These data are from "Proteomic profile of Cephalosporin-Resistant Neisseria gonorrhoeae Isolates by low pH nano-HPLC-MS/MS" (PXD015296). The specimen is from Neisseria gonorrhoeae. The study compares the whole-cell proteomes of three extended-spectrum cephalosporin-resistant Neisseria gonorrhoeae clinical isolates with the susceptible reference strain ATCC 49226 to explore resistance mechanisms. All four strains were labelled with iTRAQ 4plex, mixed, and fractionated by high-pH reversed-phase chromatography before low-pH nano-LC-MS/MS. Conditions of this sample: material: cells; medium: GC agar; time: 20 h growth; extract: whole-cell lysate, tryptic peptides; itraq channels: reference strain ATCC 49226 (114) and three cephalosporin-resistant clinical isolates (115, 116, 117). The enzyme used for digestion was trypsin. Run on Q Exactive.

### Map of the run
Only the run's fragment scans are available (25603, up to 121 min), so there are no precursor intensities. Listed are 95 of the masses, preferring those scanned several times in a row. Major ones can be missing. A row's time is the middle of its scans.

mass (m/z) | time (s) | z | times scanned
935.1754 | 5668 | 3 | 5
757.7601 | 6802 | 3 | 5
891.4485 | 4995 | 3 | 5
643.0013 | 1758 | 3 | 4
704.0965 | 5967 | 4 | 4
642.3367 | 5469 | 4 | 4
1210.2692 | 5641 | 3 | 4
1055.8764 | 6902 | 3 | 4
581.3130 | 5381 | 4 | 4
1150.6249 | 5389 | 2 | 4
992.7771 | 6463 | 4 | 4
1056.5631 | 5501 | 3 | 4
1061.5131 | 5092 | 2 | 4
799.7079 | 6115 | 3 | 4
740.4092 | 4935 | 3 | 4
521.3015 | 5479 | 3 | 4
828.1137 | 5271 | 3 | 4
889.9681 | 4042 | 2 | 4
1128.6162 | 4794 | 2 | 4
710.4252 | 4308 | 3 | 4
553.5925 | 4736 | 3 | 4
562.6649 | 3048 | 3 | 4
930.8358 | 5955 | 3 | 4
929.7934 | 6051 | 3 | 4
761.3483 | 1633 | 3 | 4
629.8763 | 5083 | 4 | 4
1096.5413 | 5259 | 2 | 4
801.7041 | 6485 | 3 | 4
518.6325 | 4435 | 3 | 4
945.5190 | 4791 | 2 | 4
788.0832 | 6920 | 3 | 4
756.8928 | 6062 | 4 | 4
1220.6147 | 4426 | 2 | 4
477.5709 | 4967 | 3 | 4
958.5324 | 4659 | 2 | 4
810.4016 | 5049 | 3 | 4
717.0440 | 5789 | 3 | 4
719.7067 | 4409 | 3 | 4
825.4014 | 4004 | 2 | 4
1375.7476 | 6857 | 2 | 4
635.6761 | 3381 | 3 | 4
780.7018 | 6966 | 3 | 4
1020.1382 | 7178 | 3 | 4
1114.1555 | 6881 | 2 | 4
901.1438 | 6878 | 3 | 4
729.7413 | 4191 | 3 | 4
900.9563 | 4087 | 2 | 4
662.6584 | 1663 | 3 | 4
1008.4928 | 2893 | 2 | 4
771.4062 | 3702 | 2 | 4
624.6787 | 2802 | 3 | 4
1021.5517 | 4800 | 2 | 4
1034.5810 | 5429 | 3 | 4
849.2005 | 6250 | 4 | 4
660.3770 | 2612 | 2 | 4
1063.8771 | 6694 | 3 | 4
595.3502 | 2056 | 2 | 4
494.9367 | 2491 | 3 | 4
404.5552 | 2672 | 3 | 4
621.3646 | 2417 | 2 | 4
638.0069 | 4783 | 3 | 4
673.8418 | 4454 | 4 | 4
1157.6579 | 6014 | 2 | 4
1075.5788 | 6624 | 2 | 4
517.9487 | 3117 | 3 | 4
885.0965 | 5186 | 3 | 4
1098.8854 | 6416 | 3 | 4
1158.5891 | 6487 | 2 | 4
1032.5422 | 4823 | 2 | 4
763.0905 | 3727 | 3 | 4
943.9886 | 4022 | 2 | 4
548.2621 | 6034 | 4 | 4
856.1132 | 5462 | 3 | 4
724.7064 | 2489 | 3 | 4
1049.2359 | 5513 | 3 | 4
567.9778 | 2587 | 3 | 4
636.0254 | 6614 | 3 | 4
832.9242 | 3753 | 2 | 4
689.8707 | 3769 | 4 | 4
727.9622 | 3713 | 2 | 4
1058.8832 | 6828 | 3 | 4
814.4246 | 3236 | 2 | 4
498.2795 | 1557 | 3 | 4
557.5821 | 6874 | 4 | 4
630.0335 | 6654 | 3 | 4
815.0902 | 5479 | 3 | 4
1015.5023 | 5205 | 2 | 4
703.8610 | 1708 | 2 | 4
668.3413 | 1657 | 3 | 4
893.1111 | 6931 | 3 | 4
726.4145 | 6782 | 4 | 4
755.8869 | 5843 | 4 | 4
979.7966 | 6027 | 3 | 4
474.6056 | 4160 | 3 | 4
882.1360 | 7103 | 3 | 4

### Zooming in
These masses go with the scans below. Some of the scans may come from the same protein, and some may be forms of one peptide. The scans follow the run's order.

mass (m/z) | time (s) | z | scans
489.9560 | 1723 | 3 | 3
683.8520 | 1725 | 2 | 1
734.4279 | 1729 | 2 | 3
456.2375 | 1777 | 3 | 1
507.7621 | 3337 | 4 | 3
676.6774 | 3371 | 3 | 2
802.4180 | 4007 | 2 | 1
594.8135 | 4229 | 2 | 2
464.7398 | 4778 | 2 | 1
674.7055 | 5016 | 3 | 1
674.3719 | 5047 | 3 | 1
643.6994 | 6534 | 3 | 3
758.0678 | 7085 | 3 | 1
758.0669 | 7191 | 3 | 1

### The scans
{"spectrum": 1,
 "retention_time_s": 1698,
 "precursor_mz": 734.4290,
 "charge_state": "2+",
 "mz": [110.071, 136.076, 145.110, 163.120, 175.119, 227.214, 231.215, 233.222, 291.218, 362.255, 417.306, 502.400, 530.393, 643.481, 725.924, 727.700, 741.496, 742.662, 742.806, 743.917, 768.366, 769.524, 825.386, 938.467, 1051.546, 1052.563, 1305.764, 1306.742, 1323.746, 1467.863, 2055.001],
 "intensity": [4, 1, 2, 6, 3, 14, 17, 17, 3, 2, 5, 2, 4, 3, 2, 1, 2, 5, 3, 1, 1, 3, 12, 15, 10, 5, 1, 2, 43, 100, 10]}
Fragment annotation: 175.119 y1 +R | 768.366 y6 | 825.386 y7 +G | 938.467 y8 +I | 1051.546 y9 +I | 417.306 b1 +(+144.10)-K(+144.10) | 530.393 b2 +I | 643.481 b3 +I | 769.524 b5-H2O | 502.400 a2 | 725.924 parent-NH3++ | 136.076 immonium Y | 145.110 whole tag
Leading candidate: (+144.10)-K(+144.10)IIGSYQNTR
Match probability: 99%
Not ruled out: none

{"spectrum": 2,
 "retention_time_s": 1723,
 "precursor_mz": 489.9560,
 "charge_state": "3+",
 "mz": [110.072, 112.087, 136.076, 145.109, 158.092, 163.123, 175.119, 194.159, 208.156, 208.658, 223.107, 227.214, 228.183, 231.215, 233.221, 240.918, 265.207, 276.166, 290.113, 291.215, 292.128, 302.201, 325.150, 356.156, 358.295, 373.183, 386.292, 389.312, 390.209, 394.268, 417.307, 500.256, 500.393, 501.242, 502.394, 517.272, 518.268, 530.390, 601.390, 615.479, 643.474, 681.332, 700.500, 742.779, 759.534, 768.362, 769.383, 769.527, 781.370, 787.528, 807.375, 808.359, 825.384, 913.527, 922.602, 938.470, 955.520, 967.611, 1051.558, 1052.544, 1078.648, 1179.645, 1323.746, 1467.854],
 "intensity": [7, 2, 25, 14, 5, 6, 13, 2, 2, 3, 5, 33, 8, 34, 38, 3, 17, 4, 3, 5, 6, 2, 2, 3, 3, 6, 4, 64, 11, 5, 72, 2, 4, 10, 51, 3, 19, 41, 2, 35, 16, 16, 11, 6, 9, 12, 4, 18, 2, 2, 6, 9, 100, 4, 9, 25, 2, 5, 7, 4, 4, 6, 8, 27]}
The same neutral mass as scan 1, in a different charge state and at about the same time. Shared peaks include that scan's b1, b2, b3, y1, y6, y7, y8 and y9.
Fragment annotation: 175.119 y1 +R | 276.166 y2 +T | 390.209 y3 +N | 518.268 y4 +Q | 681.332 y5 +Y | 768.362 y6 +S | 825.384 y7 +G | 938.470 y8 +I | 1051.558 y9 +I | 417.307 b1 +(+144.10)-K(+144.10) | 530.390 b2 +I | 643.474 b3 +I | 700.500 b4 +G | 787.528 b5 +S | 394.268 b5++ | 1078.648 b7 +YQ | 158.092 y1-NH3 | 373.183 y3-NH3 | 500.256 y4-H2O | 501.242 y4-NH3 | 807.375 y7-H2O | 808.359 y7-NH3 | 517.272 y9-H2O++ | 389.312 a1 | 502.394 a2 | 615.479 a3 | 759.534 a5 | 1467.854 parent | 292.128 internal YQ | 112.087 immonium R-NH3 | 136.076 immonium Y | 145.109 whole tag
Leading candidate: (+144.10)-K(+144.10)IIGSYQNTR
Match probability: 99%
Not ruled out: none

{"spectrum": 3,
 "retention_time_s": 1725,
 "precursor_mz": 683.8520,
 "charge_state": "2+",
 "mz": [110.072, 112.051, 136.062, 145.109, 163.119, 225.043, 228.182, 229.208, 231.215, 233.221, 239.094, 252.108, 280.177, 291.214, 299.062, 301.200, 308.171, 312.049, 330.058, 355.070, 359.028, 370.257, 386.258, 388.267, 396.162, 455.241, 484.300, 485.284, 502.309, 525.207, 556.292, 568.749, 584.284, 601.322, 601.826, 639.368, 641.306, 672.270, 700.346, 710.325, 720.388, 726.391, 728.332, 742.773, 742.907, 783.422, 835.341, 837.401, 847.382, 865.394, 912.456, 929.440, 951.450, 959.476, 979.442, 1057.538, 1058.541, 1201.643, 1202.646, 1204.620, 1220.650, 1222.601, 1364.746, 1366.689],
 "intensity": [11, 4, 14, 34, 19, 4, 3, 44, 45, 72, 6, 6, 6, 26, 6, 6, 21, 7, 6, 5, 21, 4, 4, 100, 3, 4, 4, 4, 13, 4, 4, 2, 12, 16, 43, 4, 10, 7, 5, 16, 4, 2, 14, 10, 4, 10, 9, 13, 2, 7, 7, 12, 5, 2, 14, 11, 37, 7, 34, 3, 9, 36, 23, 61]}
Fragment annotation: 291.214 y1 +K(+144.10) | 388.267 y2 +P | 502.309 y3 +N | 639.368 y4 +H | 726.391 y5 +S | 783.422 y6 +G | 912.456 y7 +E | 308.171 b1 +(+144.10)-Y | 455.241 b2 +F | 584.284 b3 +E | 641.306 b4 +G | 728.332 b5 +S | 865.394 b6 +H | 979.442 b7 +N | 370.257 y2-H2O | 484.300 y3-H2O | 485.284 y3-NH3 | 710.325 b5-H2O | 847.382 b6-H2O | 280.177 a1 | 556.292 a3 | 700.346 a5 | 837.401 a6 | 1366.689 parent | 396.162 internal GSHN | 110.072 immonium H | 145.109 whole tag
Leading candidate: (+144.10)-YFEGSHNPK(+144.10)
Match probability: 99%
Not ruled out: none

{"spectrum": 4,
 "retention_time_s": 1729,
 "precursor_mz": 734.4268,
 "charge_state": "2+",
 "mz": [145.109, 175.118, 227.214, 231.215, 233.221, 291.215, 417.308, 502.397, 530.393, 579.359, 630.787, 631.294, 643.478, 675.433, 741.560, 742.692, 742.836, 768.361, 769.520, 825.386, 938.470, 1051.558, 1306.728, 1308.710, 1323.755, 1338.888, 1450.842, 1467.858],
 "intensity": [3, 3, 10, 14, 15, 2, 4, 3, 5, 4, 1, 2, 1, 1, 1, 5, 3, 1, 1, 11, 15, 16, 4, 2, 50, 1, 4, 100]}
The same precursor as scan 1. The peaks in common include scan 1's b1, b2, b3, y1, y6, y7, y8 and y9.
Fragment annotation: 175.118 y1 +R | 768.361 y6 | 825.386 y7 +G | 938.470 y8 +I | 1051.558 y9 +I | 417.308 b1 +(+144.10)-K(+144.10) | 530.393 b2 +I | 643.478 b3 +I | 769.520 b5-H2O | 502.397 a2 | 1467.858 parent | 145.109 whole tag
Leading candidate: (+144.10)-K(+144.10)IIGSYQNTR
Match probability: 99%
Not ruled out: none

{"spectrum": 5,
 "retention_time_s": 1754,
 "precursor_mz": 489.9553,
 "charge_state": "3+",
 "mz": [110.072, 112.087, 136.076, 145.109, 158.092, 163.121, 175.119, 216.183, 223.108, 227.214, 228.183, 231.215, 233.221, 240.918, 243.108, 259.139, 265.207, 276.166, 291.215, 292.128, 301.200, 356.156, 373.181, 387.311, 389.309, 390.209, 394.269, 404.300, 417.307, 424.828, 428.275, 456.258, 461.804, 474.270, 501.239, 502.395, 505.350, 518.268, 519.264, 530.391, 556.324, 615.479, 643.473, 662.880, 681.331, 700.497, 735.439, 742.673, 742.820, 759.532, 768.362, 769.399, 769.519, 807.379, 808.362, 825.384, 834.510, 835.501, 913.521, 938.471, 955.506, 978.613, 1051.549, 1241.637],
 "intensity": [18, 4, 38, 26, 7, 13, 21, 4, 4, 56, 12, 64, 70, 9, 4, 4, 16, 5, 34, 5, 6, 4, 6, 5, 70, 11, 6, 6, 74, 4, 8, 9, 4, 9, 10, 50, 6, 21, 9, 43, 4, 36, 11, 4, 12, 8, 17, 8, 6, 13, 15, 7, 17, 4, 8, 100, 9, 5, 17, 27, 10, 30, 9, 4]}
Same neutral mass as scan 1, at another charge. The peaks in common include that scan's b1, b2, b3, y1, y6, y7, y8 and y9.
Fragment annotation: 175.119 y1 +R | 276.166 y2 +T | 390.209 y3 +N | 518.268 y4 +Q | 681.331 y5 +Y | 768.362 y6 +S | 825.384 y7 +G | 938.471 y8 +I | 1051.549 y9 +I | 417.307 b1 +(+144.10)-K(+144.10) | 530.391 b2 +I | 643.473 b3 +I | 700.497 b4 +G | 394.269 b5++ +S | 158.092 y1-NH3 | 259.139 y2-NH3 | 373.181 y3-NH3 | 501.239 y4-NH3 | 807.379 y7-H2O | 808.362 y7-NH3 | 769.519 b5-H2O | 389.309 a1 | 502.395 a2 | 615.479 a3 | 243.108 internal QN | 292.128 internal YQ | 112.087 immonium R-NH3 | 136.076 immonium Y | 145.109 whole tag
Leading candidate: (+144.10)-K(+144.10)IIGSYQNTR
Match probability: 99%
Not ruled out: none

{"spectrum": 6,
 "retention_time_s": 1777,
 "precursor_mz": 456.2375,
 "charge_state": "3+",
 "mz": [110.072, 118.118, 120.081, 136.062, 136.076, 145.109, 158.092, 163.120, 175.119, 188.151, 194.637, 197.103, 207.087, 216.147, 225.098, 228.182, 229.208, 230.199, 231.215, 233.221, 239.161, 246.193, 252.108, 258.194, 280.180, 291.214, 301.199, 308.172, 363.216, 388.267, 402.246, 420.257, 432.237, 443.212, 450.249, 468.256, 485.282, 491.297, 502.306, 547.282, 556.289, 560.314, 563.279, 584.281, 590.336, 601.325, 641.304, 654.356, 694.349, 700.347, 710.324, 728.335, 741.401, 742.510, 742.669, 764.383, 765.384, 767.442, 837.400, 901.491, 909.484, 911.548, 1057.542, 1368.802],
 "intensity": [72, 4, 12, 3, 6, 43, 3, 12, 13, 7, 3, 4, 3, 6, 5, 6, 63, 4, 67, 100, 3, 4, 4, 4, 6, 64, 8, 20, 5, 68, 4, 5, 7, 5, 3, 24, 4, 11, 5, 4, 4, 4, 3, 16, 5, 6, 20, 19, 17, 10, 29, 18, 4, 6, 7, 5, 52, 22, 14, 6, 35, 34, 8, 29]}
The same neutral mass as scan 3, at another charge. Recurring here: scan 3's b1, b3, b4, b5, y1, y2 and y3.
Fragment annotation: 291.214 y1 +K(+144.10) | 388.267 y2 +P | 194.637 y2++ | 502.306 y3 +N | 308.172 b1 +(+144.10)-Y | 584.281 b3 +FE | 641.304 b4 +G | 728.335 b5 +S | 485.282 y3-NH3 | 710.324 b5-H2O | 280.180 a1 | 556.289 a3 | 110.072 immonium H | 120.081 immonium F | 136.076 immonium Y | 145.109 whole tag
Leading candidate: (+144.10)-YFEGSHNPK(+144.10)
Match probability: 99%
Not ruled out: none

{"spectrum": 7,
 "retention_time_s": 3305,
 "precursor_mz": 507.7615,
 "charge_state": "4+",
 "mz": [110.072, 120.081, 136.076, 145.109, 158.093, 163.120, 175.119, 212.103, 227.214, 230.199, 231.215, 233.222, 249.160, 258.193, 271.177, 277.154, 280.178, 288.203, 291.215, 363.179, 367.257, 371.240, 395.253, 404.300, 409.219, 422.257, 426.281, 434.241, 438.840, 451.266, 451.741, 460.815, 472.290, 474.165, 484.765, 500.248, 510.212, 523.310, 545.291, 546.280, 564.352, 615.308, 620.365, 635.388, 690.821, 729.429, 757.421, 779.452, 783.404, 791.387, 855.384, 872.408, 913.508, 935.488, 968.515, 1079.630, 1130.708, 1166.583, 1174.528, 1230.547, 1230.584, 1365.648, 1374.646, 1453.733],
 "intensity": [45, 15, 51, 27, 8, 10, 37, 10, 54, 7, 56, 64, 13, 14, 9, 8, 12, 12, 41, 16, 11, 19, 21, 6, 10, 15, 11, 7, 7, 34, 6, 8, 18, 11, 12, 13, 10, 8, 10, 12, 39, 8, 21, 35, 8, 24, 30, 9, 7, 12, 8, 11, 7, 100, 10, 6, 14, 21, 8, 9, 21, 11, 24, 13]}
Fragment annotation: 175.119 y1 +R | 288.203 y2 +L | 451.266 y3 +Y | 564.352 y4 +L | 635.388 y5 +A | 258.193 b1 +(+144.10)-L | 395.253 b2 +H | 620.365 b4 +PQ | 757.421 b5 +H | 968.515 b7 +PN | 484.765 b7++ | 1230.584 b9 +M(+15.99)D | 158.093 y1-NH3 | 271.177 y2-NH3 | 434.241 y3-NH3 | 1166.583 b9-CH4SO | 230.199 a1 | 367.257 a2 | 729.429 a5 | 363.179 internal HPQ | 474.165 internal PNM(+15.99)D | 110.072 immonium H | 136.076 immonium Y | 145.109 whole tag
Leading candidate: (+144.10)-LHPQHPNM(+15.99)DYALYLR
Match probability: 99%
Not ruled out: none

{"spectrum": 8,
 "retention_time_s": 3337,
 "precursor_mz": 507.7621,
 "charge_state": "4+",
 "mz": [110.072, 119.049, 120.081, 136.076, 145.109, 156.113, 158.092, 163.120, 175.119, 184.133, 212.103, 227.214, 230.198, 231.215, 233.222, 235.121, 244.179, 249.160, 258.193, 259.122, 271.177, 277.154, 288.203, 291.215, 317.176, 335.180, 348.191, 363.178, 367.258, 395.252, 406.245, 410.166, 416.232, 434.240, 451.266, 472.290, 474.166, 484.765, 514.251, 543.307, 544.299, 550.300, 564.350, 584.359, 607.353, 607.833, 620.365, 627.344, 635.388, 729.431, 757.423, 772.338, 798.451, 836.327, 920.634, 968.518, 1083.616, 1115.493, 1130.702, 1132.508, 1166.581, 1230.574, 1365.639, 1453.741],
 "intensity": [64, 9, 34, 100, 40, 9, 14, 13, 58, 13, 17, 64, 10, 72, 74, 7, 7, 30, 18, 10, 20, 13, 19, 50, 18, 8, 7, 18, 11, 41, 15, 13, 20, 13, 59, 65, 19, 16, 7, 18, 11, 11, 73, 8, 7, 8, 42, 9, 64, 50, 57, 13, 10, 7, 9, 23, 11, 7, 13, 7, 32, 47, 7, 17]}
Same precursor as scan 7. Shared peaks include that scan's b7, b7++, b9, y1, y2, y3, y4 and y5.
Fragment annotation: 175.119 y1 +R | 288.203 y2 +L | 451.266 y3 +Y | 564.350 y4 +L | 635.388 y5 +A | 798.451 y6 +Y | 258.193 b1 +(+144.10)-L | 395.252 b2 +H | 620.365 b4 +PQ | 757.423 b5 +H | 968.518 b7 +PN | 484.765 b7++ | 1230.574 b9 +M(+15.99)D | 158.092 y1-NH3 | 271.177 y2-NH3 | 434.240 y3-NH3 | 1166.581 b9-CH4SO | 230.198 a1 | 367.258 a2 | 729.431 a5 | 212.103 internal PN | 235.121 internal HP | 249.160 internal LY-CO | 277.154 internal LY | 348.191 internal YAL | 363.178 internal HPQ | 474.166 internal PNM(+15.99)D | 110.072 immonium H | 136.076 immonium Y | 145.109 whole tag
Leading candidate: (+144.10)-LHPQHPNM(+15.99)DYALYLR
Match probability: 99%
Not ruled out: none

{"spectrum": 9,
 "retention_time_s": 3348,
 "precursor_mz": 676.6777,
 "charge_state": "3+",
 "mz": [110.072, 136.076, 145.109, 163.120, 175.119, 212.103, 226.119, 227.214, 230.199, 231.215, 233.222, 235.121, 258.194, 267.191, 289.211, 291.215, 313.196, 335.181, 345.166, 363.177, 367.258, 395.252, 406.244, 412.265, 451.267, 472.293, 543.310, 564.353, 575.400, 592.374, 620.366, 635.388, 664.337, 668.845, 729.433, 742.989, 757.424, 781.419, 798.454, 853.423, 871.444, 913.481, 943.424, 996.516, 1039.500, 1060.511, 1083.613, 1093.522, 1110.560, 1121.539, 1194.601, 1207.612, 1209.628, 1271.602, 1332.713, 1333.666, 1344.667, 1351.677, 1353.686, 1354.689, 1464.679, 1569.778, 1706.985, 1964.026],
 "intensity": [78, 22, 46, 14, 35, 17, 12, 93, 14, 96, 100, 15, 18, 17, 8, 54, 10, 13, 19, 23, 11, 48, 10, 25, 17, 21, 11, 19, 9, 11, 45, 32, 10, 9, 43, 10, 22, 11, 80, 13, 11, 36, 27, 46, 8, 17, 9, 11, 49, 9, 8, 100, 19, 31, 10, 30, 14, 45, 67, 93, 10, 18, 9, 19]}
Same neutral mass as scan 7, in a different charge state. The peaks in common include scan 7's b1, b2, b4, b5, y1, y3, y4 and y5.
Fragment annotation: 175.119 y1 +R | 451.267 y3 +YL | 564.353 y4 +L | 635.388 y5 +A | 798.454 y6 +Y | 913.481 y7 +D | 1060.511 y8 +M(+15.99) | 1271.602 y10 +PN | 258.194 b1 +(+144.10)-L | 395.252 b2 +H | 620.366 b4 +PQ | 757.424 b5 +H | 1464.679 b11 | 781.419 y6-NH3 | 996.516 y8-CH4SO | 1110.560 y9-CH4SO | 1207.612 y10-CH4SO | 1344.667 y11-CH4SO | 1569.778 y13-CH4SO | 230.199 a1 | 367.258 a2 | 729.433 a5 | 363.177 internal HPQ | 110.072 immonium H | 136.076 immonium Y | 145.109 whole tag
Leading candidate: (+144.10)-LHPQHPNM(+15.99)DYALYLR
Match probability: 99%
Not ruled out: none

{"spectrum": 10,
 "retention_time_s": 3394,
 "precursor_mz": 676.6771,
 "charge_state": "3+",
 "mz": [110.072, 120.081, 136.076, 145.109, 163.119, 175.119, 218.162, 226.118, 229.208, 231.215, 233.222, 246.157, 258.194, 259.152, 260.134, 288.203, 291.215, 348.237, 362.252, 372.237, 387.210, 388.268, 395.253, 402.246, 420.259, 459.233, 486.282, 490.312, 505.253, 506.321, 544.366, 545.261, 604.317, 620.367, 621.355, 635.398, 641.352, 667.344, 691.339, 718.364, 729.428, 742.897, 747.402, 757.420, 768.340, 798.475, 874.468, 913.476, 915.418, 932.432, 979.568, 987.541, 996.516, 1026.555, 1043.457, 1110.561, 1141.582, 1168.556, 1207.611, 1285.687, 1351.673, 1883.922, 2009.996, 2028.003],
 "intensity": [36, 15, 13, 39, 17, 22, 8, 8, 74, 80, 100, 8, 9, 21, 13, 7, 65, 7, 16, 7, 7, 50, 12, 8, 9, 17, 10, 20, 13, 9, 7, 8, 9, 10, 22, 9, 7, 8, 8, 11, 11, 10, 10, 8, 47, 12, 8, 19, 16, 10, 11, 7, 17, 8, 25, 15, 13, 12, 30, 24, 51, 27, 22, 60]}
The same precursor as scan 9. Recurring here: scan 9's b1, b2, b4, b5, y1 and y7.
Fragment annotation: 175.119 y1 +R | 288.203 y2 +L | 913.476 y7 | 258.194 b1 +(+144.10)-L | 395.253 b2 +H | 620.367 b4 +PQ | 757.420 b5 +H | 996.516 y8-CH4SO | 1110.561 y9-CH4SO | 1207.611 y10-CH4SO | 729.428 a5 | 110.072 immonium H | 136.076 immonium Y | 145.109 whole tag
Leading candidate: (+144.10)-LHPQHPNM(+15.99)DYALYLR
Match probability: 90%
Not ruled out: none

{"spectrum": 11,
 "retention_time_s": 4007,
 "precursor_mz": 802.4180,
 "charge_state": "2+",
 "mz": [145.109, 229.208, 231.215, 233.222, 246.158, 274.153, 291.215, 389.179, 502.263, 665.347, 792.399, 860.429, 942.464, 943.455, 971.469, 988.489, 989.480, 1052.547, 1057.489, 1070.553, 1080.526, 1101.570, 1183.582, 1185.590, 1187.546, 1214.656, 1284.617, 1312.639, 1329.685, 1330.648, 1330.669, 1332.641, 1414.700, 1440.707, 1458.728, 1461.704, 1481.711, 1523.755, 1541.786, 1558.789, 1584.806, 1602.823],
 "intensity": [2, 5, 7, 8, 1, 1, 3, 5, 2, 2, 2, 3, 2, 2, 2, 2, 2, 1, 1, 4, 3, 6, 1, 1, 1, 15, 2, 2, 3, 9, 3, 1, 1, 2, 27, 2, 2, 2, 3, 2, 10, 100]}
Fragment annotation: 291.215 y1 +K(+144.10) | 274.153 b1 +(+144.10)-E | 246.158 a1 | 145.109 whole tag
Leading candidate: (+144.10)-ESLEHTLEETK(+144.10)
Match probability: 60%
Not ruled out: none

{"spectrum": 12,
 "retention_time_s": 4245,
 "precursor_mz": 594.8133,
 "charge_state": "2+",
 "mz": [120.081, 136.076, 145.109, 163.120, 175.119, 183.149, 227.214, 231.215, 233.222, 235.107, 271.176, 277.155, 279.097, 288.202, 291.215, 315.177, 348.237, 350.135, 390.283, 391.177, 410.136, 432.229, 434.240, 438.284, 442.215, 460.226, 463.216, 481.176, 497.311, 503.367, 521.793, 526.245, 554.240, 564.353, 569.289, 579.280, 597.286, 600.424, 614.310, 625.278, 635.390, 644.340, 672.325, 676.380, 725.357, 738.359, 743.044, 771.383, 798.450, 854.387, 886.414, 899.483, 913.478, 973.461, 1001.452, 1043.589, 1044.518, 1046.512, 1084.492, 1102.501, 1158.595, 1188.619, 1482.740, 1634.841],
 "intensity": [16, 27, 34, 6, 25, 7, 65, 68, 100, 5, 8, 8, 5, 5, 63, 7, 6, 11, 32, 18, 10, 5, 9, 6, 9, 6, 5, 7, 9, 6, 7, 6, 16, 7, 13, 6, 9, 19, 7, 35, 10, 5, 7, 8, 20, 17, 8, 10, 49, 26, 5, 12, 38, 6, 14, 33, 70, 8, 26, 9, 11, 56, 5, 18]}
Against scan 10, this peptide measures about 839.40 Da lighter. Recurring here: that scan's y1, y2 and y7.
Fragment annotation: 175.119 y1 +R | 288.202 y2 +L | 564.353 y4 +LY | 635.390 y5 +A | 798.450 y6 +Y | 913.478 y7 +D | 391.177 b2 +(+144.10)-MD | 554.240 b3 +Y | 625.278 b4 +A | 738.359 b5 +L | 271.176 y2-NH3 | 434.240 y3-NH3 | 526.245 a3 | 597.286 a4 | 1188.619 parent | 350.135 internal DYA | 463.216 internal DYAL | 136.076 immonium Y | 145.109 whole tag
Leading candidate: (+144.10)-MDYALYLR
Match probability: 99%
Not ruled out: none

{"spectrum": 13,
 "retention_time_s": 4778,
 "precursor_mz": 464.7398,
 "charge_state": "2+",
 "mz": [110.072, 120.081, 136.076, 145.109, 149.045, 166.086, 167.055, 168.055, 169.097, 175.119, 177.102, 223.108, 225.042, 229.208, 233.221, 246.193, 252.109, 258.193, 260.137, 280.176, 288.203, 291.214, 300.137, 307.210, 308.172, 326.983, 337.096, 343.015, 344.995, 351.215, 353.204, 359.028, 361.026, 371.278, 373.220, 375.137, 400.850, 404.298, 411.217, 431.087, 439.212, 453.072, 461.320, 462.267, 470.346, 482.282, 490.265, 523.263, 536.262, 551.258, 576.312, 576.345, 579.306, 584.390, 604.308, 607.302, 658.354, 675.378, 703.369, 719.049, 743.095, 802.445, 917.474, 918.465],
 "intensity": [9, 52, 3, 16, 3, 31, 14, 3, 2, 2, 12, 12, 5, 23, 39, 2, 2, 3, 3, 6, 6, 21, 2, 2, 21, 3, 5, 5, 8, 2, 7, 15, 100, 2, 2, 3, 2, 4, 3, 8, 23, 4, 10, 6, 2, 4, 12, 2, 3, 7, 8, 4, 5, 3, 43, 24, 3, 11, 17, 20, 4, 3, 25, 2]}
Fragment annotation: 166.086 y1 +F | 223.108 y2 +G | 490.265 y5 +PAV | 308.172 b1 +(+144.10)-Y | 439.212 b2 +M | 536.262 b3 +P | 607.302 b4 +A | 280.176 a1 | 411.217 a2 | 579.306 a4 | 300.137 internal MPA | 120.081 immonium F | 136.076 immonium Y | 145.109 whole tag
Leading candidate: (+144.10)-YMPAVGF
Match probability: 98%
Not ruled out: none

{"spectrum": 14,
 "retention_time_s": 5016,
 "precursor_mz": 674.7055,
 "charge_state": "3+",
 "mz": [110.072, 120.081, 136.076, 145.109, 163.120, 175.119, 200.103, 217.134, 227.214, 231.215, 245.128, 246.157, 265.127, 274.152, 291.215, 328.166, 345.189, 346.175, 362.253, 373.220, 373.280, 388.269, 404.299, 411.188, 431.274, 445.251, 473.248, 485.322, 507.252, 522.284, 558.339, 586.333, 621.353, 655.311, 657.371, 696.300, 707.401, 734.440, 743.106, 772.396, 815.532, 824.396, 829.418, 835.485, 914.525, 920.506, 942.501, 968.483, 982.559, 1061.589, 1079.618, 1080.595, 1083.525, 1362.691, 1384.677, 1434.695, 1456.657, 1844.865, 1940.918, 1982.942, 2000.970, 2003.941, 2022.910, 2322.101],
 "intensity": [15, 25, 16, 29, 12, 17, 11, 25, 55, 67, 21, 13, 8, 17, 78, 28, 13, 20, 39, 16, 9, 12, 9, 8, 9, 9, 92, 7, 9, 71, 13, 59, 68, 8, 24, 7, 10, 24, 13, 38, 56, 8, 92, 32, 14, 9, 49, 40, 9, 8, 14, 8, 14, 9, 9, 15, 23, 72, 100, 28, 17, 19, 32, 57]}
Fragment annotation: 291.215 y1 +K(+144.10) | 362.253 y2 +A | 522.284 y3 +C(+57.02) | 621.353 y4 +V | 734.440 y5 +I | 835.485 y6 +T | 982.559 y7 +F | 345.189 b2 +(+144.10)-AE | 473.248 b3 +Q | 586.333 b4 +I | 657.371 b5 +A | 772.396 b6 +D | 829.418 b7 +G | 942.501 b8 +L | 1061.589 y8-H2O | 445.251 a3 | 558.339 a4 | 217.134 internal PF-CO | 245.128 internal PF | 328.166 internal PFT-H2O | 346.175 internal PFT | 120.081 immonium F | 145.109 whole tag
Leading candidate: (+144.10)-AEQIADGLPFTIVC(+57.02)AK(+144.10) with an M+1 precursor
Match probability: 99%
Not ruled out: none

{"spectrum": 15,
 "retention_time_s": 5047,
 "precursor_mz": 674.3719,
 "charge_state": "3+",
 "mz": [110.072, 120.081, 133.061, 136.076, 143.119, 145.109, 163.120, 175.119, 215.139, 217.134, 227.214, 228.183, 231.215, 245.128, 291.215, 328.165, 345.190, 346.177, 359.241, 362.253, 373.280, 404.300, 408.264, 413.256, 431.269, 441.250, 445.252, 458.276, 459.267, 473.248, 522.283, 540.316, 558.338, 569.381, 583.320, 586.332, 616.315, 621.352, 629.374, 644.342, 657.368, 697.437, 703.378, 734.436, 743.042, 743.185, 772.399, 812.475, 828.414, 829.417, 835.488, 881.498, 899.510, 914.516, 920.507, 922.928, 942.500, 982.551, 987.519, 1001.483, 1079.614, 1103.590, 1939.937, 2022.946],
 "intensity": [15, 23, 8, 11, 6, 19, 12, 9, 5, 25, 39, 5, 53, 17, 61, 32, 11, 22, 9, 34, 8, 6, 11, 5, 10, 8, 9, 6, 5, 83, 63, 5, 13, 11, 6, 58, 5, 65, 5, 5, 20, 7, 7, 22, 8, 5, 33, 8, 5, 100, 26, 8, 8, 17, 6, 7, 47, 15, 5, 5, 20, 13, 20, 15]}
Fragment annotation: 291.215 y1 +K(+144.10) | 362.253 y2 +A | 522.283 y3 +C(+57.02) | 621.352 y4 +V | 734.436 y5 +I | 835.488 y6 +T | 982.551 y7 +F | 1079.614 y8 +P | 345.190 b2 +(+144.10)-AE | 473.248 b3 +Q | 586.332 b4 +I | 657.368 b5 +A | 772.399 b6 +D | 829.417 b7 +G | 942.500 b8 +L | 445.252 a3 | 558.338 a4 | 629.374 a5 | 215.139 internal TI | 217.134 internal PF-CO | 245.128 internal PF | 328.165 internal PFT-H2O | 346.177 internal PFT | 120.081 immonium F | 145.109 whole tag
Leading candidate: (+144.10)-AEQIADGLPFTIVC(+57.02)AK(+144.10)
Match probability: 99%
Not ruled out: none

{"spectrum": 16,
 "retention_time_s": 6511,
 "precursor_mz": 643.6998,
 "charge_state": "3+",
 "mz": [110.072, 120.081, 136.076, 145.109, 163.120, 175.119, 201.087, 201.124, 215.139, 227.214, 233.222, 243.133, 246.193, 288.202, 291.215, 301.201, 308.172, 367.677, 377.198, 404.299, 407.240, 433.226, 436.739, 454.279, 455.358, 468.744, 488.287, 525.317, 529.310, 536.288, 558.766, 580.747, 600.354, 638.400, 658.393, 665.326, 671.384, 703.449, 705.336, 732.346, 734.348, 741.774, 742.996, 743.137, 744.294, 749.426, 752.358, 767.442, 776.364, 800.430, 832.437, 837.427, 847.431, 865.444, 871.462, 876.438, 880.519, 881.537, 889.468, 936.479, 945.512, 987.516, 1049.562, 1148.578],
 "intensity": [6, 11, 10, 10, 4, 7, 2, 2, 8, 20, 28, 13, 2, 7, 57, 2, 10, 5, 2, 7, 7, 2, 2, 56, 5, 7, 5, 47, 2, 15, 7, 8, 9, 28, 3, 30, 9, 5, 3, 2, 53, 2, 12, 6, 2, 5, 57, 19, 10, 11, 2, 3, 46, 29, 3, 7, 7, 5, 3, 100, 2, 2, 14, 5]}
Fragment annotation: 291.215 y1 +K(+144.10) | 454.279 y2 +Y | 525.317 y3 +A | 638.400 y4 +L | 767.442 y5 +E | 880.519 y6 +L | 308.172 b1 +(+144.10)-Y | 407.240 b2 +V | 536.288 b3 +E | 665.326 b4 +E | 752.358 b5 +S | 865.444 b6 +L | 936.479 b7 +A | 1049.562 b8 +I | 749.426 y5-H2O | 734.348 b5-H2O | 847.431 b6-H2O | 201.124 internal SL | 215.139 internal LE-CO | 243.133 internal LE | 136.076 immonium Y | 145.109 whole tag
Leading candidate: (+144.10)-YVEESLAILELAYK(+144.10)
Match probability: 99%
Not ruled out: none

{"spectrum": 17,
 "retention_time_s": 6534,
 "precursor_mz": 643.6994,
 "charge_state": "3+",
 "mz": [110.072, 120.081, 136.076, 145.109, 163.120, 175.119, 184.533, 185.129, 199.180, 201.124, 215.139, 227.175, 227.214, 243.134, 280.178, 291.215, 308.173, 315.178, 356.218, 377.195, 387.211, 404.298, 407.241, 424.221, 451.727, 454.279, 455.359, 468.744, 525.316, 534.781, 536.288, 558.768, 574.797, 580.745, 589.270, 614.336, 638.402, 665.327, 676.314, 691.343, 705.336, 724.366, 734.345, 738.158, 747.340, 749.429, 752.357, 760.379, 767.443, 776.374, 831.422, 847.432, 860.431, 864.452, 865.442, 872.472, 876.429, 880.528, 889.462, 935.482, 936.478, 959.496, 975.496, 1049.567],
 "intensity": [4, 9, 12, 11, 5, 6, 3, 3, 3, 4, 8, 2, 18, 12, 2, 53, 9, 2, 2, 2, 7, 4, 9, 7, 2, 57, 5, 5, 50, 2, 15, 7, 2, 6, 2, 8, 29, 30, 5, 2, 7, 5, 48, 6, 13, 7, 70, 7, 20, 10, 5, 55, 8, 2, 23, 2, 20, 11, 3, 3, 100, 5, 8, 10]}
The same precursor as scan 16 and at about the same time. Shared peaks include scan 16's b7, b8, y1, y2, y3, y4, y5 and y6.
Fragment annotation: 291.215 y1 +K(+144.10) | 454.279 y2 +Y | 525.316 y3 +A | 638.402 y4 +L | 767.443 y5 +E | 880.528 y6 +L | 308.173 b1 +(+144.10)-Y | 407.241 b2 +V | 536.288 b3 +E | 665.327 b4 +E | 752.357 b5 +S | 865.442 b6 +L | 936.478 b7 +A | 1049.567 b8 +I | 749.429 y5-H2O | 734.345 b5-H2O | 847.432 b6-H2O | 280.178 a1 | 724.366 a5 | 185.129 internal LA | 199.180 internal IL-CO | 201.124 internal SL | 215.139 internal LE-CO | 227.175 internal IL | 243.134 internal LE | 356.218 internal ILE | 136.076 immonium Y | 145.109 whole tag
Leading candidate: (+144.10)-YVEESLAILELAYK(+144.10)
Match probability: 99%
Not ruled out: none

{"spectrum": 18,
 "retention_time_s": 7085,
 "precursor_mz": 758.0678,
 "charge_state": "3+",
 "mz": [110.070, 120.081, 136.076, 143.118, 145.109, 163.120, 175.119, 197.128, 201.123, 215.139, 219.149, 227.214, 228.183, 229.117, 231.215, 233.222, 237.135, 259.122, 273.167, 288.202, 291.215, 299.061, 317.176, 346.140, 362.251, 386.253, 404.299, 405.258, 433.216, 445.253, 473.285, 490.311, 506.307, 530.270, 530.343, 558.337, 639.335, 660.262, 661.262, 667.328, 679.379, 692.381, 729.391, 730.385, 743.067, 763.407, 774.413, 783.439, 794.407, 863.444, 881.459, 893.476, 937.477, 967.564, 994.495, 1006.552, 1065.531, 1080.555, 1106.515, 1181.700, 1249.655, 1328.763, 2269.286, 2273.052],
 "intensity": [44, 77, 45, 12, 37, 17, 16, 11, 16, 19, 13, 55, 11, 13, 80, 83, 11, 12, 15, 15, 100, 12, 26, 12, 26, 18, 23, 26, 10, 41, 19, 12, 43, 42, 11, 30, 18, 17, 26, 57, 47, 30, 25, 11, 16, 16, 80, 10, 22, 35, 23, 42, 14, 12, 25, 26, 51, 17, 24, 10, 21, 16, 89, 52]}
Fragment annotation: 175.119 y1 +R | 288.202 y2 +I | 679.379 y5 +YVE | 794.407 y6 +D | 893.476 y7 +V | 1006.552 y8 +L | 1249.655 y10 +GW | 273.167 b1 +(+144.10)-Q | 530.270 b4 +AAD | 667.328 b5 +H | 881.459 b7 +LT | 1080.555 b10 +AAG | 863.444 b7-H2O | 639.335 a5 | 110.070 immonium H | 136.076 immonium Y | 145.109 whole tag
Leading candidate: (+144.10)-QAADHLTAAGWLVDYVEIR
Match probability: 99%
Not ruled out: none

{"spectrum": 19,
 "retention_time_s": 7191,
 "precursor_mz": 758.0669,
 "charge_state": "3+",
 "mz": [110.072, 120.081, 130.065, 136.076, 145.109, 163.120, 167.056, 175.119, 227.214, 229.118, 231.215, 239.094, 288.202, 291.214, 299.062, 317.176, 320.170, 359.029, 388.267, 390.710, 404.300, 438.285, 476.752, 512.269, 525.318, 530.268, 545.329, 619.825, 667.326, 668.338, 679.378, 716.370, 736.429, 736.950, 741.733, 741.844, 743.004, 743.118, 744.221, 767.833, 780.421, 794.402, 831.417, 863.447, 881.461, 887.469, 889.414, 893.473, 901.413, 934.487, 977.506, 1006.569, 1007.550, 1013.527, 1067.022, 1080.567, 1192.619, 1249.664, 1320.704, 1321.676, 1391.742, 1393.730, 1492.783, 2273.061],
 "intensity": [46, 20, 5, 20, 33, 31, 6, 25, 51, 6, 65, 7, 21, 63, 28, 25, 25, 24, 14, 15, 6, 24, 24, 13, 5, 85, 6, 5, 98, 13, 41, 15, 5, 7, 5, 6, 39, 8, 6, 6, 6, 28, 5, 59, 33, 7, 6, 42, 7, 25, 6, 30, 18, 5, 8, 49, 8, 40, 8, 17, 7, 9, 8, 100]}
Same precursor as scan 18, but 2 min later. Shared peaks include that scan's b10, y1, y2, y5, y6, y7, y8 and y10.
Fragment annotation: 175.119 y1 +R | 288.202 y2 +I | 679.378 y5 +YVE | 794.402 y6 +D | 893.473 y7 +V | 1006.569 y8 +L | 1192.619 y9 +W | 1249.664 y10 +G | 1320.704 y11 +A | 1391.742 y12 +A | 1492.783 y13 +T | 530.268 b4 | 667.326 b5 +H | 780.421 b6 +L | 390.710 b6++ | 881.461 b7 +T | 476.752 b8++ +A | 512.269 b9++ +A | 1080.567 b10 +G | 863.447 b7-H2O | 934.487 b8-H2O | 229.118 internal VE | 110.072 immonium H | 136.076 immonium Y | 145.109 whole tag
Leading candidate: (+144.10)-QAADHLTAAGWLVDYVEIR
Match probability: 99%
Not ruled out: none

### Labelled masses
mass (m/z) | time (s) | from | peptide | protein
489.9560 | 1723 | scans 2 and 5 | (+144.10)-K(+144.10)IIGSYQNTR | bamD
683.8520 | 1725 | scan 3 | (+144.10)-YFEGSHNPK(+144.10) | trbG
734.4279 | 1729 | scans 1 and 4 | (+144.10)-K(+144.10)IIGSYQNTR | bamD
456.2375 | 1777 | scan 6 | (+144.10)-YFEGSHNPK(+144.10) | trbG
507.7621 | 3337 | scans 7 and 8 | (+144.10)-LHPQHPNM(+15.99)DYALYLR | bamD
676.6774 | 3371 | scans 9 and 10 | (+144.10)-LHPQHPNM(+15.99)DYALYLR | bamD
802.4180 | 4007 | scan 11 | (+144.10)-ESLEHTLEETK(+144.10) (uncertain) | -
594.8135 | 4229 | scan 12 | (+144.10)-MDYALYLR | bamD
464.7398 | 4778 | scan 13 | (+144.10)-YMPAVGF | trbG
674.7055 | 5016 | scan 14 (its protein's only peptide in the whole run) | (+144.10)-AEQIADGLPFTIVC(+57.02)AK(+144.10) with an M+1 precursor | rfaC (rests on one peptide)
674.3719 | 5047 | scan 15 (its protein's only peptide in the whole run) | (+144.10)-AEQIADGLPFTIVC(+57.02)AK(+144.10) | rfaC (rests on one peptide)
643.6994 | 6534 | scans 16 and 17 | (+144.10)-YVEESLAILELAYK(+144.10) | bamD
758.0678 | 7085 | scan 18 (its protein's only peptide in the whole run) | (+144.10)-QAADHLTAAGWLVDYVEIR | panC (rests on one peptide)
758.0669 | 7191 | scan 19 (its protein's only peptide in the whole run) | (+144.10)-QAADHLTAAGWLVDYVEIR | panC (rests on one peptide)

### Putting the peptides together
- Scans 1, 2, 4, 5, 7, 8, 9, 10, 12, 16 and 17: 4 peptides of Outer membrane protein assembly factor BamD (bamD, Q50985). These scans cover residues 101-115 and 203-226 of its 267 residues.
- Scans 3, 6 and 13: 2 peptides of TrbG (trbG, D5K9H8). These scans cover residues 27-35 and 157-163 of its 288 residues.